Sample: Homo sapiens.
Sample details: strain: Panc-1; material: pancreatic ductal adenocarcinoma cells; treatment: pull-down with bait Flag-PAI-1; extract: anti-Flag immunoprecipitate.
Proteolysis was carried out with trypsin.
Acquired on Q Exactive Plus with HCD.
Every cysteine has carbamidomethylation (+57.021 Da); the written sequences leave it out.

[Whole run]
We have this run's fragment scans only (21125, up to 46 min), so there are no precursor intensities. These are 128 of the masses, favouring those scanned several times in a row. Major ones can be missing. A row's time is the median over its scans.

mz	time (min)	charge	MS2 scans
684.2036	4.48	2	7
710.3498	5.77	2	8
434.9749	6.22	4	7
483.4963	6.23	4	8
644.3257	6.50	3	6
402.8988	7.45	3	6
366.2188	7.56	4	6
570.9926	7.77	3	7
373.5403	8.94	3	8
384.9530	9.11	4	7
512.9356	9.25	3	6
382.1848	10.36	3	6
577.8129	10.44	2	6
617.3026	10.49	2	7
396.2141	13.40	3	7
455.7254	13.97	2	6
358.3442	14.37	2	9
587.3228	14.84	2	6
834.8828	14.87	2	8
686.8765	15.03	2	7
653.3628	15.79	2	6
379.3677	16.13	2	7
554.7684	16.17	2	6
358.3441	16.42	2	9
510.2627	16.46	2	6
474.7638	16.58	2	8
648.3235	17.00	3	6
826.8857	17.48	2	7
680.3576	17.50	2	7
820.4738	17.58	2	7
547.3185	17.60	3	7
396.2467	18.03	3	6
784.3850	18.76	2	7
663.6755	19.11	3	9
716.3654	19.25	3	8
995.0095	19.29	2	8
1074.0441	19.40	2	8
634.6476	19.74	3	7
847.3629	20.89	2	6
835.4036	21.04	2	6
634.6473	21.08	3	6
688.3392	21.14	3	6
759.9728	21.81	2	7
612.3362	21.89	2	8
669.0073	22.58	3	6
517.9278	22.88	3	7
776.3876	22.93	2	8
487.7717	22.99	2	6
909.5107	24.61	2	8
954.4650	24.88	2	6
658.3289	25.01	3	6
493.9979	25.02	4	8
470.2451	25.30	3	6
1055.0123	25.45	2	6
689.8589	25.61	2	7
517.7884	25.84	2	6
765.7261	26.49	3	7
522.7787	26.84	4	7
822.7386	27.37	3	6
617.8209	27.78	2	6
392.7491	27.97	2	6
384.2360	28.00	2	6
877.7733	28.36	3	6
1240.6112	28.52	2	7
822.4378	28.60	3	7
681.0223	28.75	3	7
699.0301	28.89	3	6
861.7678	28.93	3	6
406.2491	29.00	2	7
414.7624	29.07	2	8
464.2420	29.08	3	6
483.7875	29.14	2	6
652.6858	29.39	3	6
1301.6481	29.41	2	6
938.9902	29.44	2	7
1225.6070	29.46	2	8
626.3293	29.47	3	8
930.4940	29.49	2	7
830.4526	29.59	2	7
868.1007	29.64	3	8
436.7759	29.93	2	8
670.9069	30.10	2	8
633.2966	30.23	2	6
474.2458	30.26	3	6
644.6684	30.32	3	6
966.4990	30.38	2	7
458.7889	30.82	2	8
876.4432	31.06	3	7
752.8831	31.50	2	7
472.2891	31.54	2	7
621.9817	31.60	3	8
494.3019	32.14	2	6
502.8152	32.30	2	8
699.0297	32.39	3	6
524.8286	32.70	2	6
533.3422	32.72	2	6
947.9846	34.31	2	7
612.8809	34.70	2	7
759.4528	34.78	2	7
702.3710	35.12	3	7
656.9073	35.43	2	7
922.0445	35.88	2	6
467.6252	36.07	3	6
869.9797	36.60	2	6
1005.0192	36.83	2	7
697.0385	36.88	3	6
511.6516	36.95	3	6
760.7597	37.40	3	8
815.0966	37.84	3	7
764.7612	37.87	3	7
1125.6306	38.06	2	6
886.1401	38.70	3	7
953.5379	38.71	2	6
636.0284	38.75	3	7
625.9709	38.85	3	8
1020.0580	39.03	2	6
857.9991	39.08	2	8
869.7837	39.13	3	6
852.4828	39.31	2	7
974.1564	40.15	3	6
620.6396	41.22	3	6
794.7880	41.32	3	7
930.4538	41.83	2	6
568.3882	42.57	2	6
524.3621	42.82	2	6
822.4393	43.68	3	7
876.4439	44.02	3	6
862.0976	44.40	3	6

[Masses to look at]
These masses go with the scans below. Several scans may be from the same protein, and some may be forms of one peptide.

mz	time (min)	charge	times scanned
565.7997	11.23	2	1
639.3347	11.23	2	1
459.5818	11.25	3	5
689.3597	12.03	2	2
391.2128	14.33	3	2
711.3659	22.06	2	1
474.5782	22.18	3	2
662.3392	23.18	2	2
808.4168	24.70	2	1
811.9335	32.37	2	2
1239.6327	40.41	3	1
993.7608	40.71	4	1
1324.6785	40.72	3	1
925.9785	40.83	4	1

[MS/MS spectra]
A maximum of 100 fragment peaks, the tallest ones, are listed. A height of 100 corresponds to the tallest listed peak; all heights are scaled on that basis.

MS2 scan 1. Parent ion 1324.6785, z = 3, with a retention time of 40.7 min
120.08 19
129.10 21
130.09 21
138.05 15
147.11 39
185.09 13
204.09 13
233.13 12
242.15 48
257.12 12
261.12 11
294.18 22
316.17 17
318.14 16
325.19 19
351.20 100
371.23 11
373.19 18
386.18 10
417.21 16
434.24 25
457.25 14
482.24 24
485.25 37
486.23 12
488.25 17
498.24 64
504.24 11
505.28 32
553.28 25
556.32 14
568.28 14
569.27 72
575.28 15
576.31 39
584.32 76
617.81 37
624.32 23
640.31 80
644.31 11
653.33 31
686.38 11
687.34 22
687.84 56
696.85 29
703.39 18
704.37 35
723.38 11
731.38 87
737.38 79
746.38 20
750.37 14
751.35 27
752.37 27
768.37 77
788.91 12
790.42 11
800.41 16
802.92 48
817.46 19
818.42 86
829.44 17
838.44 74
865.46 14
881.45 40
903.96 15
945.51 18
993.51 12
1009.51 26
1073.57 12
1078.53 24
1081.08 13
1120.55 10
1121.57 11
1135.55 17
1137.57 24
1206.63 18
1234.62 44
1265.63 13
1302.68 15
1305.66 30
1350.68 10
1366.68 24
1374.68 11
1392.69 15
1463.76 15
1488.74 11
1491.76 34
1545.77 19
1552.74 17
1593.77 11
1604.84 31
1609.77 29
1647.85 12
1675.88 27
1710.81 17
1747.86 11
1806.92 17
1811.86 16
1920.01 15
Assignments:
351.20  y3
731.38  b6
818.42  b7
640.31  y6
737.38  b14-H2O²⁺
768.37  y7
584.32  b5
838.44  b16²⁺
569.27  y5
498.24  y4
687.84  b13-H2O²⁺
242.15  int. LQ
802.92  b15²⁺
1234.62  b11
881.45  y8
576.31  y6-CH4SO
147.11  y1
485.25  b4
617.81  b11²⁺
704.37  y7-CH4SO
1491.76  b14
505.28  y5-CH4SO
653.33  b12²⁺
1604.84  b15
1305.66  b12
696.85  b13²⁺
1609.77  y15
751.35  y7-NH3
1675.88  b16
1009.51  y9
434.24  y4-CH4SO
1366.68  y12
1078.53  b9
1137.57  y10
294.18  y2
129.10  y1-H2O
130.09  y1-NH3
746.38  b14²⁺
817.46  y8-CH4SO
1545.77  y15-CH4SO
120.08  imm(F)
373.19  int. MLQ
1206.63  a11
703.39  a6
945.51  y9-CH4SO
1710.81  y16
1552.74  y14
1806.92  b17
1135.55  b10
316.17  int. LAM
829.44  b16-H2O²⁺
488.25  int. PYGVA
417.21  int. PYGV
800.41  b7-H2O
318.14  int. PYG
1811.86  y17
1392.69  b13
575.28  int. PYGVAS
903.96  b17²⁺
1463.76  a14
1920.01  b18
1302.68  y12-CH4SO
457.25  a4
568.28  b10²⁺
556.32  a5
1081.08  b20²⁺
185.09  int. SP
1265.63  y11
1073.57  y10-CH4SO
257.12  int. QQ
486.23  int. TQQQ
233.13  int. PY-CO
790.42  a7
1747.86  y17-CH4SO
1374.68  b13-H2O
371.23  int. ASVL
261.12  int. PY
1488.74  y14-CH4SO
1120.55  y10-NH3
386.18  b3
Candidate peptides:
* DRNVVFSPYGVASVLAMLQLTTGGETQQQIQAAM(ox)GFK (prob. 99%)
Protein: Plasminogen activator inhibitor 1 (SERPINE1, P05121)

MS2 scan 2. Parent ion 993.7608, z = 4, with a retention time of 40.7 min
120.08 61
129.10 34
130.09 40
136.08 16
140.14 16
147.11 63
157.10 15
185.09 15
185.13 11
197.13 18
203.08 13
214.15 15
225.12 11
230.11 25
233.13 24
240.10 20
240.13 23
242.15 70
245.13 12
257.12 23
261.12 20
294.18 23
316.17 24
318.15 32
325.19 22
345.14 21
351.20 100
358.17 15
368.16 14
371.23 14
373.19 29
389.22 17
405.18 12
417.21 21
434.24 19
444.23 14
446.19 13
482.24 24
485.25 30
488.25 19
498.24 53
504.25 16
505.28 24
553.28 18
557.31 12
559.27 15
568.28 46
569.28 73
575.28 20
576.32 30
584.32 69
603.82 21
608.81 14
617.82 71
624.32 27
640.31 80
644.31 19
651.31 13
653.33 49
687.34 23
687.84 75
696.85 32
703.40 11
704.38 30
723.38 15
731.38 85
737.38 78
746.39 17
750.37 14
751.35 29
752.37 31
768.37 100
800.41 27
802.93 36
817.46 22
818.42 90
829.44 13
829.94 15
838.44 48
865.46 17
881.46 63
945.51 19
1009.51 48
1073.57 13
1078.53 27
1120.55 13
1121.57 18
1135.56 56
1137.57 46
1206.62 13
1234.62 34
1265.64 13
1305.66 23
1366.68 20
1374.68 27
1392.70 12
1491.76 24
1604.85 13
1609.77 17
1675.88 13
Same neutral mass as scan 1, in a different charge state and at about the same time. Recurring here: that scan's y6, y7, y8, y9, y10, y11, y12 and y15.
Assignments:
351.20  y3
768.37  y7
818.42  b7
731.38  b6
640.31  y6
737.38  b14-H2O²⁺
687.84  b13-H2O²⁺
569.28  y5
617.82  b11²⁺
242.15  int. LQ
584.32  b5
147.11  y1
881.46  y8
120.08  imm(F)
1135.56  b10
498.24  y4
653.33  b12²⁺
1009.51  y9
838.44  b16²⁺
568.28  b10²⁺
1137.57  y10
130.09  y1-NH3
802.93  b15²⁺
129.10  y1-H2O
1234.62  b11
696.85  b13²⁺
318.15  int. PYG
485.25  b4
704.38  y7-CH4SO
576.32  y6-CH4SO
751.35  y7-NH3
373.19  int. MLQ
1078.53  b9
1374.68  b13-H2O
800.41  b7-H2O
230.11  int. TQ
1491.76  b14
505.28  y5-CH4SO
316.17  int. LAM
233.13  int. PY-CO
294.18  y2
257.12  int. QQ
1305.66  b12
817.46  y8-CH4SO
345.14  int. TGGE
417.21  int. PYGV
575.28  int. PYGVAS
261.12  int. PY
1366.68  y12
434.24  y4-CH4SO
488.25  int. PYGVA
945.51  y9-CH4SO
746.39  b14²⁺
1609.77  y15
136.08  imm(Y)
185.09  int. SP
157.10  int. GV
214.15  int. LQ-CO
559.27  b10-H2O²⁺
358.17  int. TQQ
829.94  b16-NH3²⁺
608.81  b11-H2O²⁺
444.23  int. AMLQ
371.23  int. ASVL
203.08  int. AM
1206.62  a11
1265.64  y11
1604.85  b15
1073.57  y10-CH4SO
1675.88  b16
829.44  b16-H2O²⁺
1120.55  y10-NH3
1392.70  b13
405.18  int. SPYG
245.13  int. ML
185.13  int. LA
Candidate peptides:
* DRNVVFSPYGVASVLAMLQLTTGGETQQQIQAAM(ox)GFK (prob. 99%)
Protein: Plasminogen activator inhibitor 1 (SERPINE1, P05121)

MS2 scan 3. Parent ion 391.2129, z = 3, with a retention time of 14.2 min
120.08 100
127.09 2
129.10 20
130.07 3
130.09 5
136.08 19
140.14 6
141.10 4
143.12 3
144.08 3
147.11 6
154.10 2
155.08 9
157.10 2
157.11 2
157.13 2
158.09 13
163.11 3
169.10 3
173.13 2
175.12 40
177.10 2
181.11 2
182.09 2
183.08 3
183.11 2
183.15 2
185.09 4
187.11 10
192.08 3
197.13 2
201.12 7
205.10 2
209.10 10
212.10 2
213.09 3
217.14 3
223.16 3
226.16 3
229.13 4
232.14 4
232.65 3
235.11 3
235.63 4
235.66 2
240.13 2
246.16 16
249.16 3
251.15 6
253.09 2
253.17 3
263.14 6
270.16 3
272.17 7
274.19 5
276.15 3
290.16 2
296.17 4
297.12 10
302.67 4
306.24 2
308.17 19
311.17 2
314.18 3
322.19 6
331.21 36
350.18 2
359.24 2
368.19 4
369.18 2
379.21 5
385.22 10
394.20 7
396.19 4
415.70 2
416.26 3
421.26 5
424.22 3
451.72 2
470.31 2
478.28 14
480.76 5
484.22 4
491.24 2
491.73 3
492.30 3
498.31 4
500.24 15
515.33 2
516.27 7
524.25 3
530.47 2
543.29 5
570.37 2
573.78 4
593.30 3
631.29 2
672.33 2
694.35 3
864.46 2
Assignments:
120.08  imm(F)
175.12  y1
331.21  y3
129.10  int. GV-CO
308.17  b3
478.28  y4
158.09  y1-NH3
209.10  int. AH
251.15  int. HL
322.19  int. AHL
421.26  b4
274.19  y2
143.12  a2
593.30  y5
223.16  int. HL-CO
694.35  b7
424.22  y8-NH3²⁺
492.30  b5
314.18  y3-NH3
157.10  int. GV
157.11  y1-H2O
177.10  int. FG-CO
290.16  b6²⁺
205.10  int. FG
181.11  int. AH-CO
864.46  y8
Candidate peptides:
* VAHLASDFGVR (prob. 99%)
Protein: Plasminogen activator inhibitor 1 (SERPINE1, P05121)

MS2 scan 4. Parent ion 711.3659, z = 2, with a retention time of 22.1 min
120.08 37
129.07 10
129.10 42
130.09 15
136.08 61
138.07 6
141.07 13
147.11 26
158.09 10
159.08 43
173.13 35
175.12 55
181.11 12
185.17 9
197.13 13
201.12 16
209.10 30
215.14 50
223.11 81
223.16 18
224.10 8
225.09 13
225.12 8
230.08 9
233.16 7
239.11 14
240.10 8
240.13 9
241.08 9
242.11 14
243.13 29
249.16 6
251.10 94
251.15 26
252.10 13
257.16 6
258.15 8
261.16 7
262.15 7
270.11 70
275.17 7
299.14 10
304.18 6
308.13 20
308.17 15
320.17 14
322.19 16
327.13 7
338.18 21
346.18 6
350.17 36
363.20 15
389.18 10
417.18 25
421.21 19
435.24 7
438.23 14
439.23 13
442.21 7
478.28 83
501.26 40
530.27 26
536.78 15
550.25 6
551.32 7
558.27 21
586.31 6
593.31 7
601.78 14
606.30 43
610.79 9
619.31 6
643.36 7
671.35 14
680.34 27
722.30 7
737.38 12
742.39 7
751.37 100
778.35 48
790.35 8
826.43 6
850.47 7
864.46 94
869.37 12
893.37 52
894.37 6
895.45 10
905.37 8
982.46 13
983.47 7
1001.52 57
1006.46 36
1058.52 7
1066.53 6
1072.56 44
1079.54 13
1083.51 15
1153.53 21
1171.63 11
Against scan 3, the neutral mass is about 250.10 Da heavier. Recurring here: that scan's y1, y4, y5 and y8. Shifted by that mass: scan 3's b3 to 558.27 (b5 here), b4 to 671.35 (b6 here), b5 to 742.39 (b7 here).
Assignments:
751.37  y7
251.10  b2
864.46  y8
478.28  y4
223.11  a2
136.08  imm(Y)
1001.52  y9
175.12  y1
1072.56  y10
159.08  int. AS
501.26  y9²⁺
120.08  imm(F)
350.17  b3
209.10  int. AH
680.34  y6
251.15  int. HL
530.27  a5
558.27  b5
421.21  b4
223.16  int. HL-CO
322.19  int. AHL
536.78  y10²⁺
308.17  int. VAH
671.35  b6
141.07  int. AS-H2O
181.11  int. AH-CO
1171.63  y11
158.09  y1-NH3
593.31  y5
643.36  a6
742.39  b7
257.16  y2-NH3
586.31  y11²⁺
Candidate peptides:
* SYVAHLASDFGVR (prob. 99%)
Protein: Plasminogen activator inhibitor 1 (SERPINE1, P05121)

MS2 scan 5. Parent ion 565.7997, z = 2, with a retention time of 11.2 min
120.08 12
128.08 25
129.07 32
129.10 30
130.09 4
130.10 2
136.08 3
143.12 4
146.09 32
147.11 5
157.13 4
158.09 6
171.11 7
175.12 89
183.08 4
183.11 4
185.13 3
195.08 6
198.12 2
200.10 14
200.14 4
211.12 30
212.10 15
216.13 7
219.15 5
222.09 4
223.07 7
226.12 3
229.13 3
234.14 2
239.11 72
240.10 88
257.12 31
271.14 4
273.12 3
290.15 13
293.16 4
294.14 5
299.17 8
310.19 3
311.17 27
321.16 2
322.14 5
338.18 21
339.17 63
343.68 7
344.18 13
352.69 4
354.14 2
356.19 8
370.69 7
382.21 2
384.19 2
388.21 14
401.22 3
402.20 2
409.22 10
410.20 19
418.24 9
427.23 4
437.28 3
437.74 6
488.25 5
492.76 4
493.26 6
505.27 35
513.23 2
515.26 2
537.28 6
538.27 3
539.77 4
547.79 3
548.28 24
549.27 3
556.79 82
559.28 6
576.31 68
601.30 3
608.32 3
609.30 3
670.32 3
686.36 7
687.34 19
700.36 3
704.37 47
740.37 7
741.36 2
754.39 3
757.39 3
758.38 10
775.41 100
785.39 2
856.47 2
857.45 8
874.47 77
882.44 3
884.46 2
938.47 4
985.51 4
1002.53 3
Assignments:
775.41  y7
175.12  y1
240.10  b2-NH3
556.79  prec-H2O²⁺
874.47  y8
239.11  b2-H2O
576.31  y5
339.17  b3-NH3
704.37  y6
505.27  y4
257.12  b2
338.18  b3-H2O
410.20  b4-NH3
687.34  y6-NH3
388.21  y7²⁺
200.10  int. AQ
344.18  y6-NH3²⁺
290.15  y2
758.38  y7-NH3
409.22  b4-H2O
418.24  y3
356.19  b3
299.17  int. QVA
857.45  y8-NH3
686.36  y6-H2O
343.68  y6-H2O²⁺
216.13  int. SK
171.11  int. VA
559.28  y5-NH3
437.74  y8²⁺
493.26  y9-NH3²⁺
537.28  b5-H2O
158.09  y1-NH3
488.25  y4-NH3
427.23  b4
985.51  y9-NH3
492.76  y9-H2O²⁺
352.69  y6²⁺
938.47  b9-H2O
143.12  int. VA-CO
271.14  int. AQA
401.22  y3-NH3
757.39  y7-H2O
1002.53  y9
609.30  b6-NH3
229.13  a2
608.32  b6-H2O
273.12  y2-NH3
402.20  int. ASKD
856.47  y8-H2O
198.12  int. SK-H2O
Candidate peptides:
* QQVAQASKDR (prob. 99%)
Protein: Plasminogen activator inhibitor 1 (SERPINE1, P05121)

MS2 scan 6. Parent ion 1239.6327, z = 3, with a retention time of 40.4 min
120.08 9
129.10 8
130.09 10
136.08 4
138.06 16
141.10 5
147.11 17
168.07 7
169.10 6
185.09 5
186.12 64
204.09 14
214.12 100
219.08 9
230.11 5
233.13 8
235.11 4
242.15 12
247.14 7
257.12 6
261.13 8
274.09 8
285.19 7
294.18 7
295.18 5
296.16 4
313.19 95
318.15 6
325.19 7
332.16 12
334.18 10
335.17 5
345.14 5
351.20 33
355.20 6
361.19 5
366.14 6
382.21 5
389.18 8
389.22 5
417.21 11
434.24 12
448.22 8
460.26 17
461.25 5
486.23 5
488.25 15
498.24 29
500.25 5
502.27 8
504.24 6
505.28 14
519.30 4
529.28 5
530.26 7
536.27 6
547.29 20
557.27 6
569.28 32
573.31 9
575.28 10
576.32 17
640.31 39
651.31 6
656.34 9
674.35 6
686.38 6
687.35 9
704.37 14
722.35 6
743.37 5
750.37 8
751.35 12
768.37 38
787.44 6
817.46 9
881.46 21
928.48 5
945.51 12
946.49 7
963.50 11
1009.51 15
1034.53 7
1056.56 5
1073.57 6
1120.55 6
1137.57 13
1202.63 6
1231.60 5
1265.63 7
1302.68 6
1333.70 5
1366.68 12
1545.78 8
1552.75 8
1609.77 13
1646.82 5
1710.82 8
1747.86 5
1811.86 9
Compared with scan 1, this peptide measures about 255.14 Da lighter. Shared peaks include scan 1's y9, y10, y11, y12, y14, y15, y16 and y17.
Assignments:
214.12  b2
313.19  b3
186.12  a2
640.31  y6
768.37  y7
351.20  y3
569.28  y5
498.24  y4
881.46  y8
547.29  b5
147.11  y1
576.32  y6-CH4SO
1009.51  y9
488.25  int. PYGVA
704.37  y7-CH4SO
505.28  y5-CH4SO
1137.57  y10
1609.77  y15
1366.68  y12
332.16  int. FSP
434.24  y4-CH4SO
751.35  y7-NH3
242.15  int. LQ
963.50  b9
417.21  int. PYGV
334.18  y3-NH3
575.28  int. PYGVAS
130.09  y1-NH3
120.08  imm(F)
219.08  int. AM(ox)
1811.86  y17
817.46  y8-CH4SO
389.18  int. M(ox)LQ
261.13  int. PY
1710.82  y16
233.13  int. PY-CO
129.10  y1-H2O
1545.78  y15-CH4SO
1552.75  y14
502.27  int. M(ox)LQL
530.26  b5-NH3
285.19  a3
1265.63  y11
294.18  y2
1034.53  b10
247.14  int. VF
1120.55  y10-NH3
318.15  int. PYG
1202.63  b12-H2O
1302.68  y12-CH4SO
257.12  int. QQ
1073.57  y10-CH4SO
295.18  b3-H2O
230.11  int. TQ
529.28  b5-H2O
486.23  int. TQQQ
1747.86  y17-CH4SO
1646.82  y16-CH4SO
185.09  int. SP
345.14  int. TGGE
136.08  imm(Y)
296.16  b3-NH3
235.11  int. FS
519.30  a5
Candidate peptides:
* NVVFSPYGVASVLAM(ox)LQLTTGGETQQQIQAAM(ox)GFK (prob. 99%)
Protein: Plasminogen activator inhibitor 1 (SERPINE1, P05121)

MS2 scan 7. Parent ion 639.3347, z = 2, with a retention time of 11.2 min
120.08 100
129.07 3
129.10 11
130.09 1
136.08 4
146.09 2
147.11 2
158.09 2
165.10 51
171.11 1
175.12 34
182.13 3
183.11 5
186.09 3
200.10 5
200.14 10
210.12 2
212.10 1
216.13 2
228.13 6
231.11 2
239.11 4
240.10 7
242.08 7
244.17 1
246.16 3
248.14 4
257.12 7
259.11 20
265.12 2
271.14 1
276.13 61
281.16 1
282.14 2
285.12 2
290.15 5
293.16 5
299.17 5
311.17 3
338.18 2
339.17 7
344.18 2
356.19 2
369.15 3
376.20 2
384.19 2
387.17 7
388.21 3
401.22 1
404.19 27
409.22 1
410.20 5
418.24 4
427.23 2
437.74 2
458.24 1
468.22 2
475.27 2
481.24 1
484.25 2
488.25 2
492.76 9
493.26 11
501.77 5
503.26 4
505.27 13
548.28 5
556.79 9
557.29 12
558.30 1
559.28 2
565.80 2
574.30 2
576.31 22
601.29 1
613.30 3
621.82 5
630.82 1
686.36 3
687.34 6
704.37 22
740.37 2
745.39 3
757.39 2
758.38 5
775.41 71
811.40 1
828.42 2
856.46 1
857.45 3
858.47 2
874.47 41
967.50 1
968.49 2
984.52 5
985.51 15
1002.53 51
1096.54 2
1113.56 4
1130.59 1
Relative to scan 5, the neutral mass is about 147.07 Da heavier. The peaks in common include scan 5's y4, y5, y6, y7, y7²⁺, y8, y8²⁺ and y9. Shifted by that mass: scan 5's b2 to 404.19 (b3 here), b3 to 503.26 (b4 here), b4 to 574.30 (b5 here).
Assignments:
120.08  imm(F)
775.41  y7
276.13  b2
1002.53  y9
874.47  y8
175.12  y1
404.19  b3
576.31  y5
704.37  y6
259.11  b2-NH3
985.51  y9-NH3
505.27  y4
557.29  y10-NH3²⁺
493.26  y9-NH3²⁺
200.14  int. QV-CO
556.79  y10-H2O²⁺
492.76  y9-H2O²⁺
387.17  b3-NH3
257.12  int. QQ
687.34  y6-NH3
228.13  int. QV
984.52  y9-H2O
758.38  y7-NH3
290.15  y2
501.77  y9²⁺
299.17  int. QVA
200.10  int. AQ
248.14  a2
418.24  y3
503.26  b4
1113.56  y10-NH3
686.36  y6-H2O
857.45  y8-NH3
388.21  y7²⁺
559.28  y5-NH3
565.80  y10²⁺
216.13  int. SK
356.19  int. QQV
158.09  y1-NH3
488.25  y4-NH3
344.18  y6-NH3²⁺
757.39  y7-H2O
376.20  a3
427.23  int. QQVA
437.74  y8²⁺
574.30  b5
401.22  y3-NH3
630.82  prec-NH3²⁺
271.14  int. AQA
1130.59  y10
856.46  y8-H2O
558.30  y5-H2O
171.11  int. VA
Candidate peptides:
* FQQVAQASKDR (prob. 99%)
Protein: Plasminogen activator inhibitor 1 (SERPINE1, P05121)

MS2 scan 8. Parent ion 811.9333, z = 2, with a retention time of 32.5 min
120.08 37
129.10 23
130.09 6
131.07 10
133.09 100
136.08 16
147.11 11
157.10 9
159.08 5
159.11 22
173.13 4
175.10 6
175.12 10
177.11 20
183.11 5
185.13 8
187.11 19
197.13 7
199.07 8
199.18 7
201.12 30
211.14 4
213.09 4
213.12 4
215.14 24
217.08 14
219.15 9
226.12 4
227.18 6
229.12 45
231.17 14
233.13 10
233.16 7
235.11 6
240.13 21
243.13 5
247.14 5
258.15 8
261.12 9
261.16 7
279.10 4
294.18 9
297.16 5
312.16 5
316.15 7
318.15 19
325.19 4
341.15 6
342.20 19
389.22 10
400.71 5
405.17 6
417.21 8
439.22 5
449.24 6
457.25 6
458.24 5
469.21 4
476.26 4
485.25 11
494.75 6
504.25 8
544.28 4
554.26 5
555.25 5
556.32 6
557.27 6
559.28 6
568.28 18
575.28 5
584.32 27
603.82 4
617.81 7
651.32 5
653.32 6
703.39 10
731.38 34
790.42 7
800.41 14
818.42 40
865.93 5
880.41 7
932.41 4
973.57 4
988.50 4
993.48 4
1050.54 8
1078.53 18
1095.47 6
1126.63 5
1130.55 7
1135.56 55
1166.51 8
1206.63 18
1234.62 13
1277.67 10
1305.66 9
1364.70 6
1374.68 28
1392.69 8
Relative to scan 1, this peptide measures about 2349.16 Da lighter. Recurring here: that scan's b7, b9, b10, b10²⁺, b11, b11²⁺, b12 and b13.
Assignments:
1135.56  b10
818.42  b7
120.08  imm(F)
731.38  b6
1374.68  b13-H2O
584.32  b5
240.13  int. VAS-H2O
318.15  int. PYG
568.28  b10²⁺
1078.53  b9
1206.63  a11
136.08  imm(Y)
231.17  y2
800.41  b7-H2O
1234.62  b11
485.25  b4
1277.67  a12
703.39  a6
1305.66  b12
417.21  int. PYGV
1050.54  a9
1392.69  b13
258.15  int. VAS
790.42  a7
617.81  b11²⁺
449.24  b8-H2O²⁺
556.32  a5
1364.70  a13
457.25  a4
559.28  b10-H2O²⁺
400.71  b7-H2O²⁺
458.24  b8²⁺
575.28  int. PYGVAS
Candidate peptides:
* DRNVVFSPYGVASVL (prob. 99%)
Protein: Plasminogen activator inhibitor 1 (SERPINE1, P05121)

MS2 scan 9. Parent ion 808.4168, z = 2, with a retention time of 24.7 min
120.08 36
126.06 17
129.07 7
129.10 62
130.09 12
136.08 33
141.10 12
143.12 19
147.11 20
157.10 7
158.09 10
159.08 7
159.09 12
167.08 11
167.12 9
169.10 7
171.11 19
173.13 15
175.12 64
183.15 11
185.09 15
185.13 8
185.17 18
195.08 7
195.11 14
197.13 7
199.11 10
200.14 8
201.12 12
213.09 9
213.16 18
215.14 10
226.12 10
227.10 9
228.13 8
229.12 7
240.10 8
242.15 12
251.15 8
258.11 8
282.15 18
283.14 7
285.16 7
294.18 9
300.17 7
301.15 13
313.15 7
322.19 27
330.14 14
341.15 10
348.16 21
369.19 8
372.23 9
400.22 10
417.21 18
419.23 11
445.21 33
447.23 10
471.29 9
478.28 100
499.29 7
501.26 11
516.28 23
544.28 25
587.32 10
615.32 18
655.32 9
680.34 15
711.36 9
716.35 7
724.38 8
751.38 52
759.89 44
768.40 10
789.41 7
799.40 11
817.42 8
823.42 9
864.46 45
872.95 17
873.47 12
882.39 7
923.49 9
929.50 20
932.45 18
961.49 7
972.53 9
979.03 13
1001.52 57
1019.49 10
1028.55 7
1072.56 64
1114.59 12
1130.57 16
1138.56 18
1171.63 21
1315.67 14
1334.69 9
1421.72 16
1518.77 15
Relative to scan 4, the neutral mass is about 194.10 Da heavier. Recurring here: that scan's y4, y6, y7, y8, y9, y9²⁺, y10 and y11. Moved by the same mass: scan 4's b2 to 445.21 (b4 here), b3 to 544.28 (b5 here), b4 to 615.32 (b6 here).
Assignments:
478.28  y4
1072.56  y10
175.12  y1
129.10  int. GV-CO
1001.52  y9
751.38  y7
864.46  y8
759.89  y14²⁺
120.08  imm(F)
136.08  imm(Y)
445.21  b4
322.19  int. AHL
544.28  b5
516.28  a5
1171.63  y11
348.16  int. PSY
171.11  int. VA
143.12  int. VA-CO
417.21  a4
282.15  b3
1138.56  b11
615.32  b6
1421.72  y13
1518.77  y14
680.34  y6
185.09  int. PS
330.14  int. PSY-H2O
195.11  b2
501.26  y9²⁺
167.08  int. PS-H2O
587.32  a6
158.09  y1-NH3
447.23  int. PSYV
1334.69  y12
711.36  y13²⁺
167.12  a2
655.32  int. PSYVAH
251.15  int. HL
185.13  int. LA
157.10  int. GV
159.08  int. AS
Candidate peptides:
* PPSYVAHLASDFGVR (prob. 99%)
Protein: Plasminogen activator inhibitor 1 (SERPINE1, P05121)

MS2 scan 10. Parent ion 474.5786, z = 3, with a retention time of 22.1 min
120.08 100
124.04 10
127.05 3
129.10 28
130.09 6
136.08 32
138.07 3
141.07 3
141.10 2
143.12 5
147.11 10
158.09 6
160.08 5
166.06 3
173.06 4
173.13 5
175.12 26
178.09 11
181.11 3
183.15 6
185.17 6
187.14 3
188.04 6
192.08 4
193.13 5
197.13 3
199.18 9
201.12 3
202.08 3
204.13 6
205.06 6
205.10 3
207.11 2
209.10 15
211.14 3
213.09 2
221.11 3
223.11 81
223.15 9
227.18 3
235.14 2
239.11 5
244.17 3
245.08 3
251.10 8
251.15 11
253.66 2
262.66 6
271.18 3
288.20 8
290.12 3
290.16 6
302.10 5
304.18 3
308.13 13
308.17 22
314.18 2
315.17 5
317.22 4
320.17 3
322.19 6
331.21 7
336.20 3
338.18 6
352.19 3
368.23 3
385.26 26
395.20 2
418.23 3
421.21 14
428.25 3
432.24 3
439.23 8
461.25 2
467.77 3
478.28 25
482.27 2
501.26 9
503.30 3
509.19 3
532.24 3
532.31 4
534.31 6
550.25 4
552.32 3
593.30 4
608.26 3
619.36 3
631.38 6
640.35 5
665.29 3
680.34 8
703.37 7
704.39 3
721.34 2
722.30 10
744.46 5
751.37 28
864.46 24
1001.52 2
The same neutral mass as scan 4, at another charge and at about the same time. The peaks in common include scan 4's y1, y4, y5, y6, y7, y8, y9 and y9²⁺.
Assignments:
120.08  imm(F)
223.11  a2
136.08  imm(Y)
751.37  y7
175.12  y1
478.28  y4
864.46  y8
308.17  int. VAH
209.10  int. AH
251.15  int. HL
223.15  int. HL-CO
501.26  y9²⁺
680.34  y6
251.10  b2
331.21  y3
158.09  y1-NH3
322.19  int. AHL
593.30  y5
181.11  int. AH-CO
205.10  int. FG
1001.52  y9
461.25  y4-NH3
314.18  y3-NH3
Candidate peptides:
* SYVAHLASDFGVR (prob. 99%)
Protein: Plasminogen activator inhibitor 1 (SERPINE1, P05121)

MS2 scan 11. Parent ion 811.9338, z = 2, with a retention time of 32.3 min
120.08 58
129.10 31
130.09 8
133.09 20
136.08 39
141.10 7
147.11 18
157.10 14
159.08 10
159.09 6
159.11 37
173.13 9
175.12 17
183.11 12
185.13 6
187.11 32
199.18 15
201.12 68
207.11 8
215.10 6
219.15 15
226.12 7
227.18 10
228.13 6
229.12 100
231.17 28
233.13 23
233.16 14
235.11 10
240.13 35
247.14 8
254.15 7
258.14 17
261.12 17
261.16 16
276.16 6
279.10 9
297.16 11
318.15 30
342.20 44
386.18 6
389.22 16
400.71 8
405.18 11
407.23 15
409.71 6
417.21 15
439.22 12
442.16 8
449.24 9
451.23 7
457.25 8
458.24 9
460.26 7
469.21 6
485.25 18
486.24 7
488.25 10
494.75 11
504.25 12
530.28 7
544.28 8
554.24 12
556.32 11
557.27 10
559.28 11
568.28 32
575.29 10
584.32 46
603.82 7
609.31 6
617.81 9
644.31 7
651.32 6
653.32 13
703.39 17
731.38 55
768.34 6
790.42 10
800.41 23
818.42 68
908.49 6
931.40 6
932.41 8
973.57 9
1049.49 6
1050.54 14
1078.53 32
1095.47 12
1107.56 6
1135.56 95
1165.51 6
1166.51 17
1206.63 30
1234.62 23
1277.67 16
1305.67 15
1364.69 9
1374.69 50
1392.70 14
Same precursor as scan 8 and at about the same time. The peaks in common include scan 8's b9, b10, b10²⁺, b11, b11²⁺, b12, b13 and y2.
Assignments:
1135.56  b10
818.42  b7
120.08  imm(F)
731.38  b6
1374.69  b13-H2O
584.32  b5
136.08  imm(Y)
240.13  int. VAS-H2O
1078.53  b9
568.28  b10²⁺
318.15  int. PYG
1206.63  a11
231.17  y2
800.41  b7-H2O
1234.62  b11
485.25  b4
258.14  int. VAS
703.39  a6
1277.67  a12
417.21  int. PYGV
1305.67  b12
1050.54  a9
1392.70  b13
556.32  a5
559.28  b10-H2O²⁺
405.18  int. SPYG
790.42  a7
488.25  int. PYGVA
575.29  int. PYGVAS
1364.69  a13
449.24  b8-H2O²⁺
617.81  b11²⁺
458.24  b8²⁺
400.71  b7-H2O²⁺
457.25  a4
460.26  int. NVVF
228.13  int. GVA
386.18  b3
1107.56  a10
409.71  b7²⁺
Candidate peptides:
* DRNVVFSPYGVASVL (prob. 99%)
Protein: Plasminogen activator inhibitor 1 (SERPINE1, P05121)

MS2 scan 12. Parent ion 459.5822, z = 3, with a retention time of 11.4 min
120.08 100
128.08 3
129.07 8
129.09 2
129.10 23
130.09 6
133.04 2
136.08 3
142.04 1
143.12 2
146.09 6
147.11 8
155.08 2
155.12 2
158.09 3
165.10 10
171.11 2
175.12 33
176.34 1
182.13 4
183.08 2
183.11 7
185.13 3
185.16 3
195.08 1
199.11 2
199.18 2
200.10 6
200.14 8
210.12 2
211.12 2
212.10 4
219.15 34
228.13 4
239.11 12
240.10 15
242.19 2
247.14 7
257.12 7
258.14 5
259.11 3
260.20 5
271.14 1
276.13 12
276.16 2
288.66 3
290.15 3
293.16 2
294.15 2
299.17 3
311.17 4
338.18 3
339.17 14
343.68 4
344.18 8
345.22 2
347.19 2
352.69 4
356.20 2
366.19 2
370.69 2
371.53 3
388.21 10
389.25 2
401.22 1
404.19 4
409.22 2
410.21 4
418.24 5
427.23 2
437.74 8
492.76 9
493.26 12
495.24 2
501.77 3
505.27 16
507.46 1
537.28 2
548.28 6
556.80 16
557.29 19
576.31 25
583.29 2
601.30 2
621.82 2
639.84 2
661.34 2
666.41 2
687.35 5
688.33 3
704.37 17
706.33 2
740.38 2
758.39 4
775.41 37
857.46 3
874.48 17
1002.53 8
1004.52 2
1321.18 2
Relative to scan 7, this peptide measures about 99.07 Da heavier. The peaks in common include scan 7's y5, y6, y7, y7²⁺, y8, y8²⁺, y9 and y9²⁺.
Assignments:
120.08  imm(F)
775.41  y7
219.15  a2
175.12  y1
576.31  y5
557.29  y10-NH3²⁺
874.48  y8
704.37  y6
505.27  y4
556.80  y10-H2O²⁺
493.26  y9-NH3²⁺
276.13  int. FQ
388.21  y7²⁺
492.76  y9-H2O²⁺
344.18  y6-NH3²⁺
200.14  int. QV-CO
1002.53  y9
437.74  y8²⁺
257.12  int. QQ
247.14  b2
200.10  int. AQ
418.24  y3
687.35  y6-NH3
343.68  y6-H2O²⁺
404.19  int. FQQ
228.13  int. QV
352.69  y6²⁺
758.39  y7-NH3
158.09  y1-NH3
501.77  y9²⁺
857.46  y8-NH3
290.15  y2
288.66  y5²⁺
299.17  int. QVA
171.11  int. VA
143.12  int. VA-CO
401.22  y3-NH3
271.14  int. AQA
Candidate peptides:
* VFQQVAQASKDR (prob. 99%)
Protein: Plasminogen activator inhibitor 1 (SERPINE1, P05121)

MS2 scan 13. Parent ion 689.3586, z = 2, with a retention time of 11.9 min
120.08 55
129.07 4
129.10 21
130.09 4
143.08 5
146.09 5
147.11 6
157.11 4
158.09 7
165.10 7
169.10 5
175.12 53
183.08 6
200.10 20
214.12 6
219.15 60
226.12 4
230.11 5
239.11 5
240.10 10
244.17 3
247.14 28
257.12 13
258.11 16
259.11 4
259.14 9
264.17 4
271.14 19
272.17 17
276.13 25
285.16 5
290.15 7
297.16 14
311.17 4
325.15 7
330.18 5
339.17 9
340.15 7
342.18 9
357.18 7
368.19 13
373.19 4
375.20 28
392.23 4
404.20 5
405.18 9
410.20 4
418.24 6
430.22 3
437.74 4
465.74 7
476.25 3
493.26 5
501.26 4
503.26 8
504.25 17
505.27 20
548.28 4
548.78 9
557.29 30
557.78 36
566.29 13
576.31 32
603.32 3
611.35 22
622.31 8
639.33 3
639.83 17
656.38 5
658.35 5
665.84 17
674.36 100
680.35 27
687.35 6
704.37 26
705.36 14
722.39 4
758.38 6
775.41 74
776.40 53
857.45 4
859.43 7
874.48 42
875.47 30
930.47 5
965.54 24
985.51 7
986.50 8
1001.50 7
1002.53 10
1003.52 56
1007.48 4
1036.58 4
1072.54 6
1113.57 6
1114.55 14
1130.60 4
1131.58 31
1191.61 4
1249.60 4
Against scan 12, the neutral mass is about 0.98 Da heavier. Shared peaks include scan 12's y2, y3, y4, y5, y6, y7, y8 and y8²⁺. Moved by the same mass: that scan's y9 to 1003.52.
Assignments:
674.36  b6
775.41  y7
219.15  a2
1003.52  y9
120.08  imm(F)
175.12  y1
874.48  y8
557.78  y10-NH3²⁺
576.31  y5
1131.58  y10
557.29  y10-H2O²⁺
375.20  b3
247.14  b2
680.35  prec-H2O²⁺
704.37  y6
276.13  int. FQ
505.27  y4
200.10  int. AQ
271.14  int. AQA
639.83  y11²⁺
504.25  b4
258.11  int. QQ(deam)
1114.55  y10-NH3
566.29  y10²⁺
405.18  int. FQQ(deam)
986.50  y9-NH3
158.09  y1-NH3
985.51  y9-H2O
290.15  y2
357.18  int. QQ(deam)V
687.35  y6-NH3
1113.57  y10-H2O
418.24  y3
758.38  y7-NH3
230.11  int. QQ(deam)-CO
493.26  y9-H2O²⁺
437.74  y8²⁺
157.11  y1-H2O
857.45  y8-NH3
603.32  b5
476.25  a4
Candidate peptides:
* VFQQ(deam)VAQASKDR (prob. 99%)
Protein: Plasminogen activator inhibitor 1 (SERPINE1, P05121)

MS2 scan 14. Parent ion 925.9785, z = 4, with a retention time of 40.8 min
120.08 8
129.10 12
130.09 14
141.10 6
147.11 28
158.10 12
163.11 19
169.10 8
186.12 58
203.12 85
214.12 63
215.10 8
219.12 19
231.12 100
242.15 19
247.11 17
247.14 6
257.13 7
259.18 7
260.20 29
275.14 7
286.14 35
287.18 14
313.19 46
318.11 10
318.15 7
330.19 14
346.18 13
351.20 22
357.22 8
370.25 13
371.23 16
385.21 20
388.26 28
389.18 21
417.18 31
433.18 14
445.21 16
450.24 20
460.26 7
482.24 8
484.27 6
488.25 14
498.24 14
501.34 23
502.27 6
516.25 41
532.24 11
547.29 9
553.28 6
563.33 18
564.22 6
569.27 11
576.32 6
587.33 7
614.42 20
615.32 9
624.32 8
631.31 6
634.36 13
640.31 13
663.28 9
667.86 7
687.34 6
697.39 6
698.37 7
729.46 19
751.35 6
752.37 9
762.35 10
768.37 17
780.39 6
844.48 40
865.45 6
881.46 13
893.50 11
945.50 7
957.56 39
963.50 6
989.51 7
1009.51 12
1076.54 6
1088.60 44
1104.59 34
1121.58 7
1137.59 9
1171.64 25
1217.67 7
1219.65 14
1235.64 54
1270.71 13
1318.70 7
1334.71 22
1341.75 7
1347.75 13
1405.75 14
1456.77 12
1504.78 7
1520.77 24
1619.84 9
Relative to scan 6, this peptide measures about 15.99 Da lighter. The peaks in common include scan 6's y1, y3, y4, y5, y6, y7, y8 and y9.
Assignments:
214.12  b2
186.12  a2
313.19  b3
147.11  y1
1520.77  y29-NH3²⁺
351.20  y3
768.37  y7
371.23  int. ASVL
130.09  y1-NH3
498.24  y4
488.25  int. PYGVA
640.31  y6
881.46  y8
129.10  y1-H2O
1009.51  y9
569.27  y5
547.29  b5
357.22  int. VASV
120.08  imm(F)
318.15  int. PYG
751.35  y7-NH3
963.50  b9
576.32  y6-CH4SO
Candidate peptides:
* NVVFSPYGVASVLAMLQLTTGGETQQQIQAAM(ox)GFK (prob. 90%)
Protein: Plasminogen activator inhibitor 1 (SERPINE1, P05121)

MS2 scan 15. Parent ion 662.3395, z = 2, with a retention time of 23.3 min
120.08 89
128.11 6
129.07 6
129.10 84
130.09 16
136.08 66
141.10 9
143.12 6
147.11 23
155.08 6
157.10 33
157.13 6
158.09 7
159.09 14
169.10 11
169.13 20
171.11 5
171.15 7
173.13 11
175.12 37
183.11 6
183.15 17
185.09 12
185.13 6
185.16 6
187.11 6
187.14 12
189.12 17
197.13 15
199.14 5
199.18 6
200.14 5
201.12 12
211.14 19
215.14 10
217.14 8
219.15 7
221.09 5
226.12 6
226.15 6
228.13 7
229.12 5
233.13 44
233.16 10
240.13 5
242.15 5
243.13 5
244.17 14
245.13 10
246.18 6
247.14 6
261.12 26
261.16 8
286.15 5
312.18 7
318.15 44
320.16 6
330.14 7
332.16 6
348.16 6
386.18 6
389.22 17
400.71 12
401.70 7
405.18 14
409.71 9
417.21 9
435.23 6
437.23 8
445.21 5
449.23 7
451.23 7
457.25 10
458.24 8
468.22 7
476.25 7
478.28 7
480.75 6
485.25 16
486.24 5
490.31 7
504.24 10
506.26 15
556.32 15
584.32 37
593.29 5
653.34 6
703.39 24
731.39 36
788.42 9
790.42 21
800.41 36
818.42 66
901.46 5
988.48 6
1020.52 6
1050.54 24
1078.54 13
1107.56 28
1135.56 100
Relative to scan 8, this peptide measures about 299.19 Da lighter. Shared peaks include that scan's b4, b5, b6, b7, b8²⁺, b9 and b10.
Assignments:
1135.56  b10
120.08  imm(F)
136.08  imm(Y)
818.42  b7
318.15  int. PYG
584.32  b5
800.41  b7-H2O
731.39  b6
1107.56  a10
703.39  a6
1050.54  a9
790.42  a7
189.12  y2
485.25  b4
506.26  y5
556.32  a5
405.18  int. SPYG
1078.54  b9
400.71  b7-H2O²⁺
457.25  a4
417.21  int. PYGV
409.71  b7²⁺
458.24  b8²⁺
449.23  b8-H2O²⁺
330.14  int. SPY-H2O
468.22  b4-NH3
228.13  y3-H2O
332.16  int. FSP
386.18  b3
320.16  int. YGV
348.16  int. SPY
171.11  y2-H2O
593.29  y6
Candidate peptides:
* DRNVVFSPYGVA (prob. 99%)
Protein: Plasminogen activator inhibitor 1 (SERPINE1, P05121)

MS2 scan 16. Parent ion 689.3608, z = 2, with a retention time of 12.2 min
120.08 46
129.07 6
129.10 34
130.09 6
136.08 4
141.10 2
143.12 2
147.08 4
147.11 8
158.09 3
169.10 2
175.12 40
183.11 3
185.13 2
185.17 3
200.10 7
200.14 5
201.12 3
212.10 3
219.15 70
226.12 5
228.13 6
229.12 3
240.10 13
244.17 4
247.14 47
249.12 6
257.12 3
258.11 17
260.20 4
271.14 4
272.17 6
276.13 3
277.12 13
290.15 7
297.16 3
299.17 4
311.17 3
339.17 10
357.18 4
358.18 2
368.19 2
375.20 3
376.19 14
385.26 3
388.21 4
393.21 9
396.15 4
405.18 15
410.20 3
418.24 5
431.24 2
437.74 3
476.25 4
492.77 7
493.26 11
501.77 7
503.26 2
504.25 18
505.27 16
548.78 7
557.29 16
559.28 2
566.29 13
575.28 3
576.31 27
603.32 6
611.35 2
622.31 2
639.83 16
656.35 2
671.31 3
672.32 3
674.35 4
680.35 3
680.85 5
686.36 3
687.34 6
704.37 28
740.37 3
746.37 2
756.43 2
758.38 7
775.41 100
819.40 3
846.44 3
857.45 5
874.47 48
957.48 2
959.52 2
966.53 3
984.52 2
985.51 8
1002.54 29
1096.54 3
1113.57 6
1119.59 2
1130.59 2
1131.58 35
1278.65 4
The same precursor as scan 13 and at about the same time. A modification may sit on another residue here, which would move the fragments between the two sites. Shared peaks include that scan's y5, y6, y7, y8, y8²⁺, y10, y10²⁺ and y11²⁺.
Assignments:
775.41  y7
219.15  a2
874.47  y8
247.14  b2
120.08  imm(F)
175.12  y1
1131.58  y10
1002.54  y9
704.37  y6
576.31  y5
504.25  b4
258.11  int. Q(deam)Q
505.27  y4
557.29  y10-H2O²⁺
639.83  y11²⁺
405.18  int. FQ(deam)Q
376.19  b3
566.29  y10²⁺
277.12  int. FQ(deam)
493.26  y9-NH3²⁺
985.51  y9-NH3
501.77  y9²⁺
200.10  int. AQ
758.38  y7-NH3
492.77  y9-H2O²⁺
290.15  y2
687.34  y6-NH3
228.13  int. QV
249.12  int. FQ(deam)-CO
1113.57  y10-H2O
603.32  b5
200.14  int. QV-CO
680.85  prec-NH3²⁺
857.45  y8-NH3
418.24  y3
271.14  int. AQA
357.18  int. Q(deam)QV
674.35  b6
388.21  y7²⁺
476.25  a4
299.17  int. QVA
1278.65  y11
158.09  y1-NH3
680.35  prec-H2O²⁺
437.74  y8²⁺
686.36  y6-H2O
358.18  b3-H2O
559.28  y5-NH3
984.52  y9-H2O
656.35  b6-H2O
Candidate peptides:
* VFQ(deam)QVAQASKDR (prob. 99%)
Protein: Plasminogen activator inhibitor 1 (SERPINE1, P05121)

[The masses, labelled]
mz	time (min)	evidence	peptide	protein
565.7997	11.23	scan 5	QQVAQASKDR	SERPINE1
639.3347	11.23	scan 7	FQQVAQASKDR	SERPINE1
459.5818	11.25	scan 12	VFQQVAQASKDR	SERPINE1
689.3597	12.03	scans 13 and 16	VFQ(deam)QVAQASKDR	SERPINE1
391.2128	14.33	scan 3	VAHLASDFGVR	SERPINE1
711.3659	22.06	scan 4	SYVAHLASDFGVR	SERPINE1
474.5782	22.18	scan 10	SYVAHLASDFGVR	SERPINE1
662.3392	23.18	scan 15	DRNVVFSPYGVA	SERPINE1
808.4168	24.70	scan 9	PPSYVAHLASDFGVR	SERPINE1
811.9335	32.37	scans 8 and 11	DRNVVFSPYGVASVL	SERPINE1
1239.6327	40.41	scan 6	NVVFSPYGVASVLAM(ox)LQLTTGGETQQQIQAAM(ox)GFK	SERPINE1
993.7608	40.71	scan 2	DRNVVFSPYGVASVLAMLQLTTGGETQQQIQAAM(ox)GFK	SERPINE1
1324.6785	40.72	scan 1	DRNVVFSPYGVASVLAMLQLTTGGETQQQIQAAM(ox)GFK	SERPINE1
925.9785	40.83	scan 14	NVVFSPYGVASVLAMLQLTTGGETQQQIQAAM(ox)GFK	SERPINE1

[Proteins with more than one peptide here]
- Scans 1, 2, 3, 4, 5, 6, 7, 8, 9, 10, 11, 12, 13, 14, 15 and 16: 10 peptides of Plasminogen activator inhibitor 1 (SERPINE1, P05121). These scans cover residues 27-88 of its 402 residues.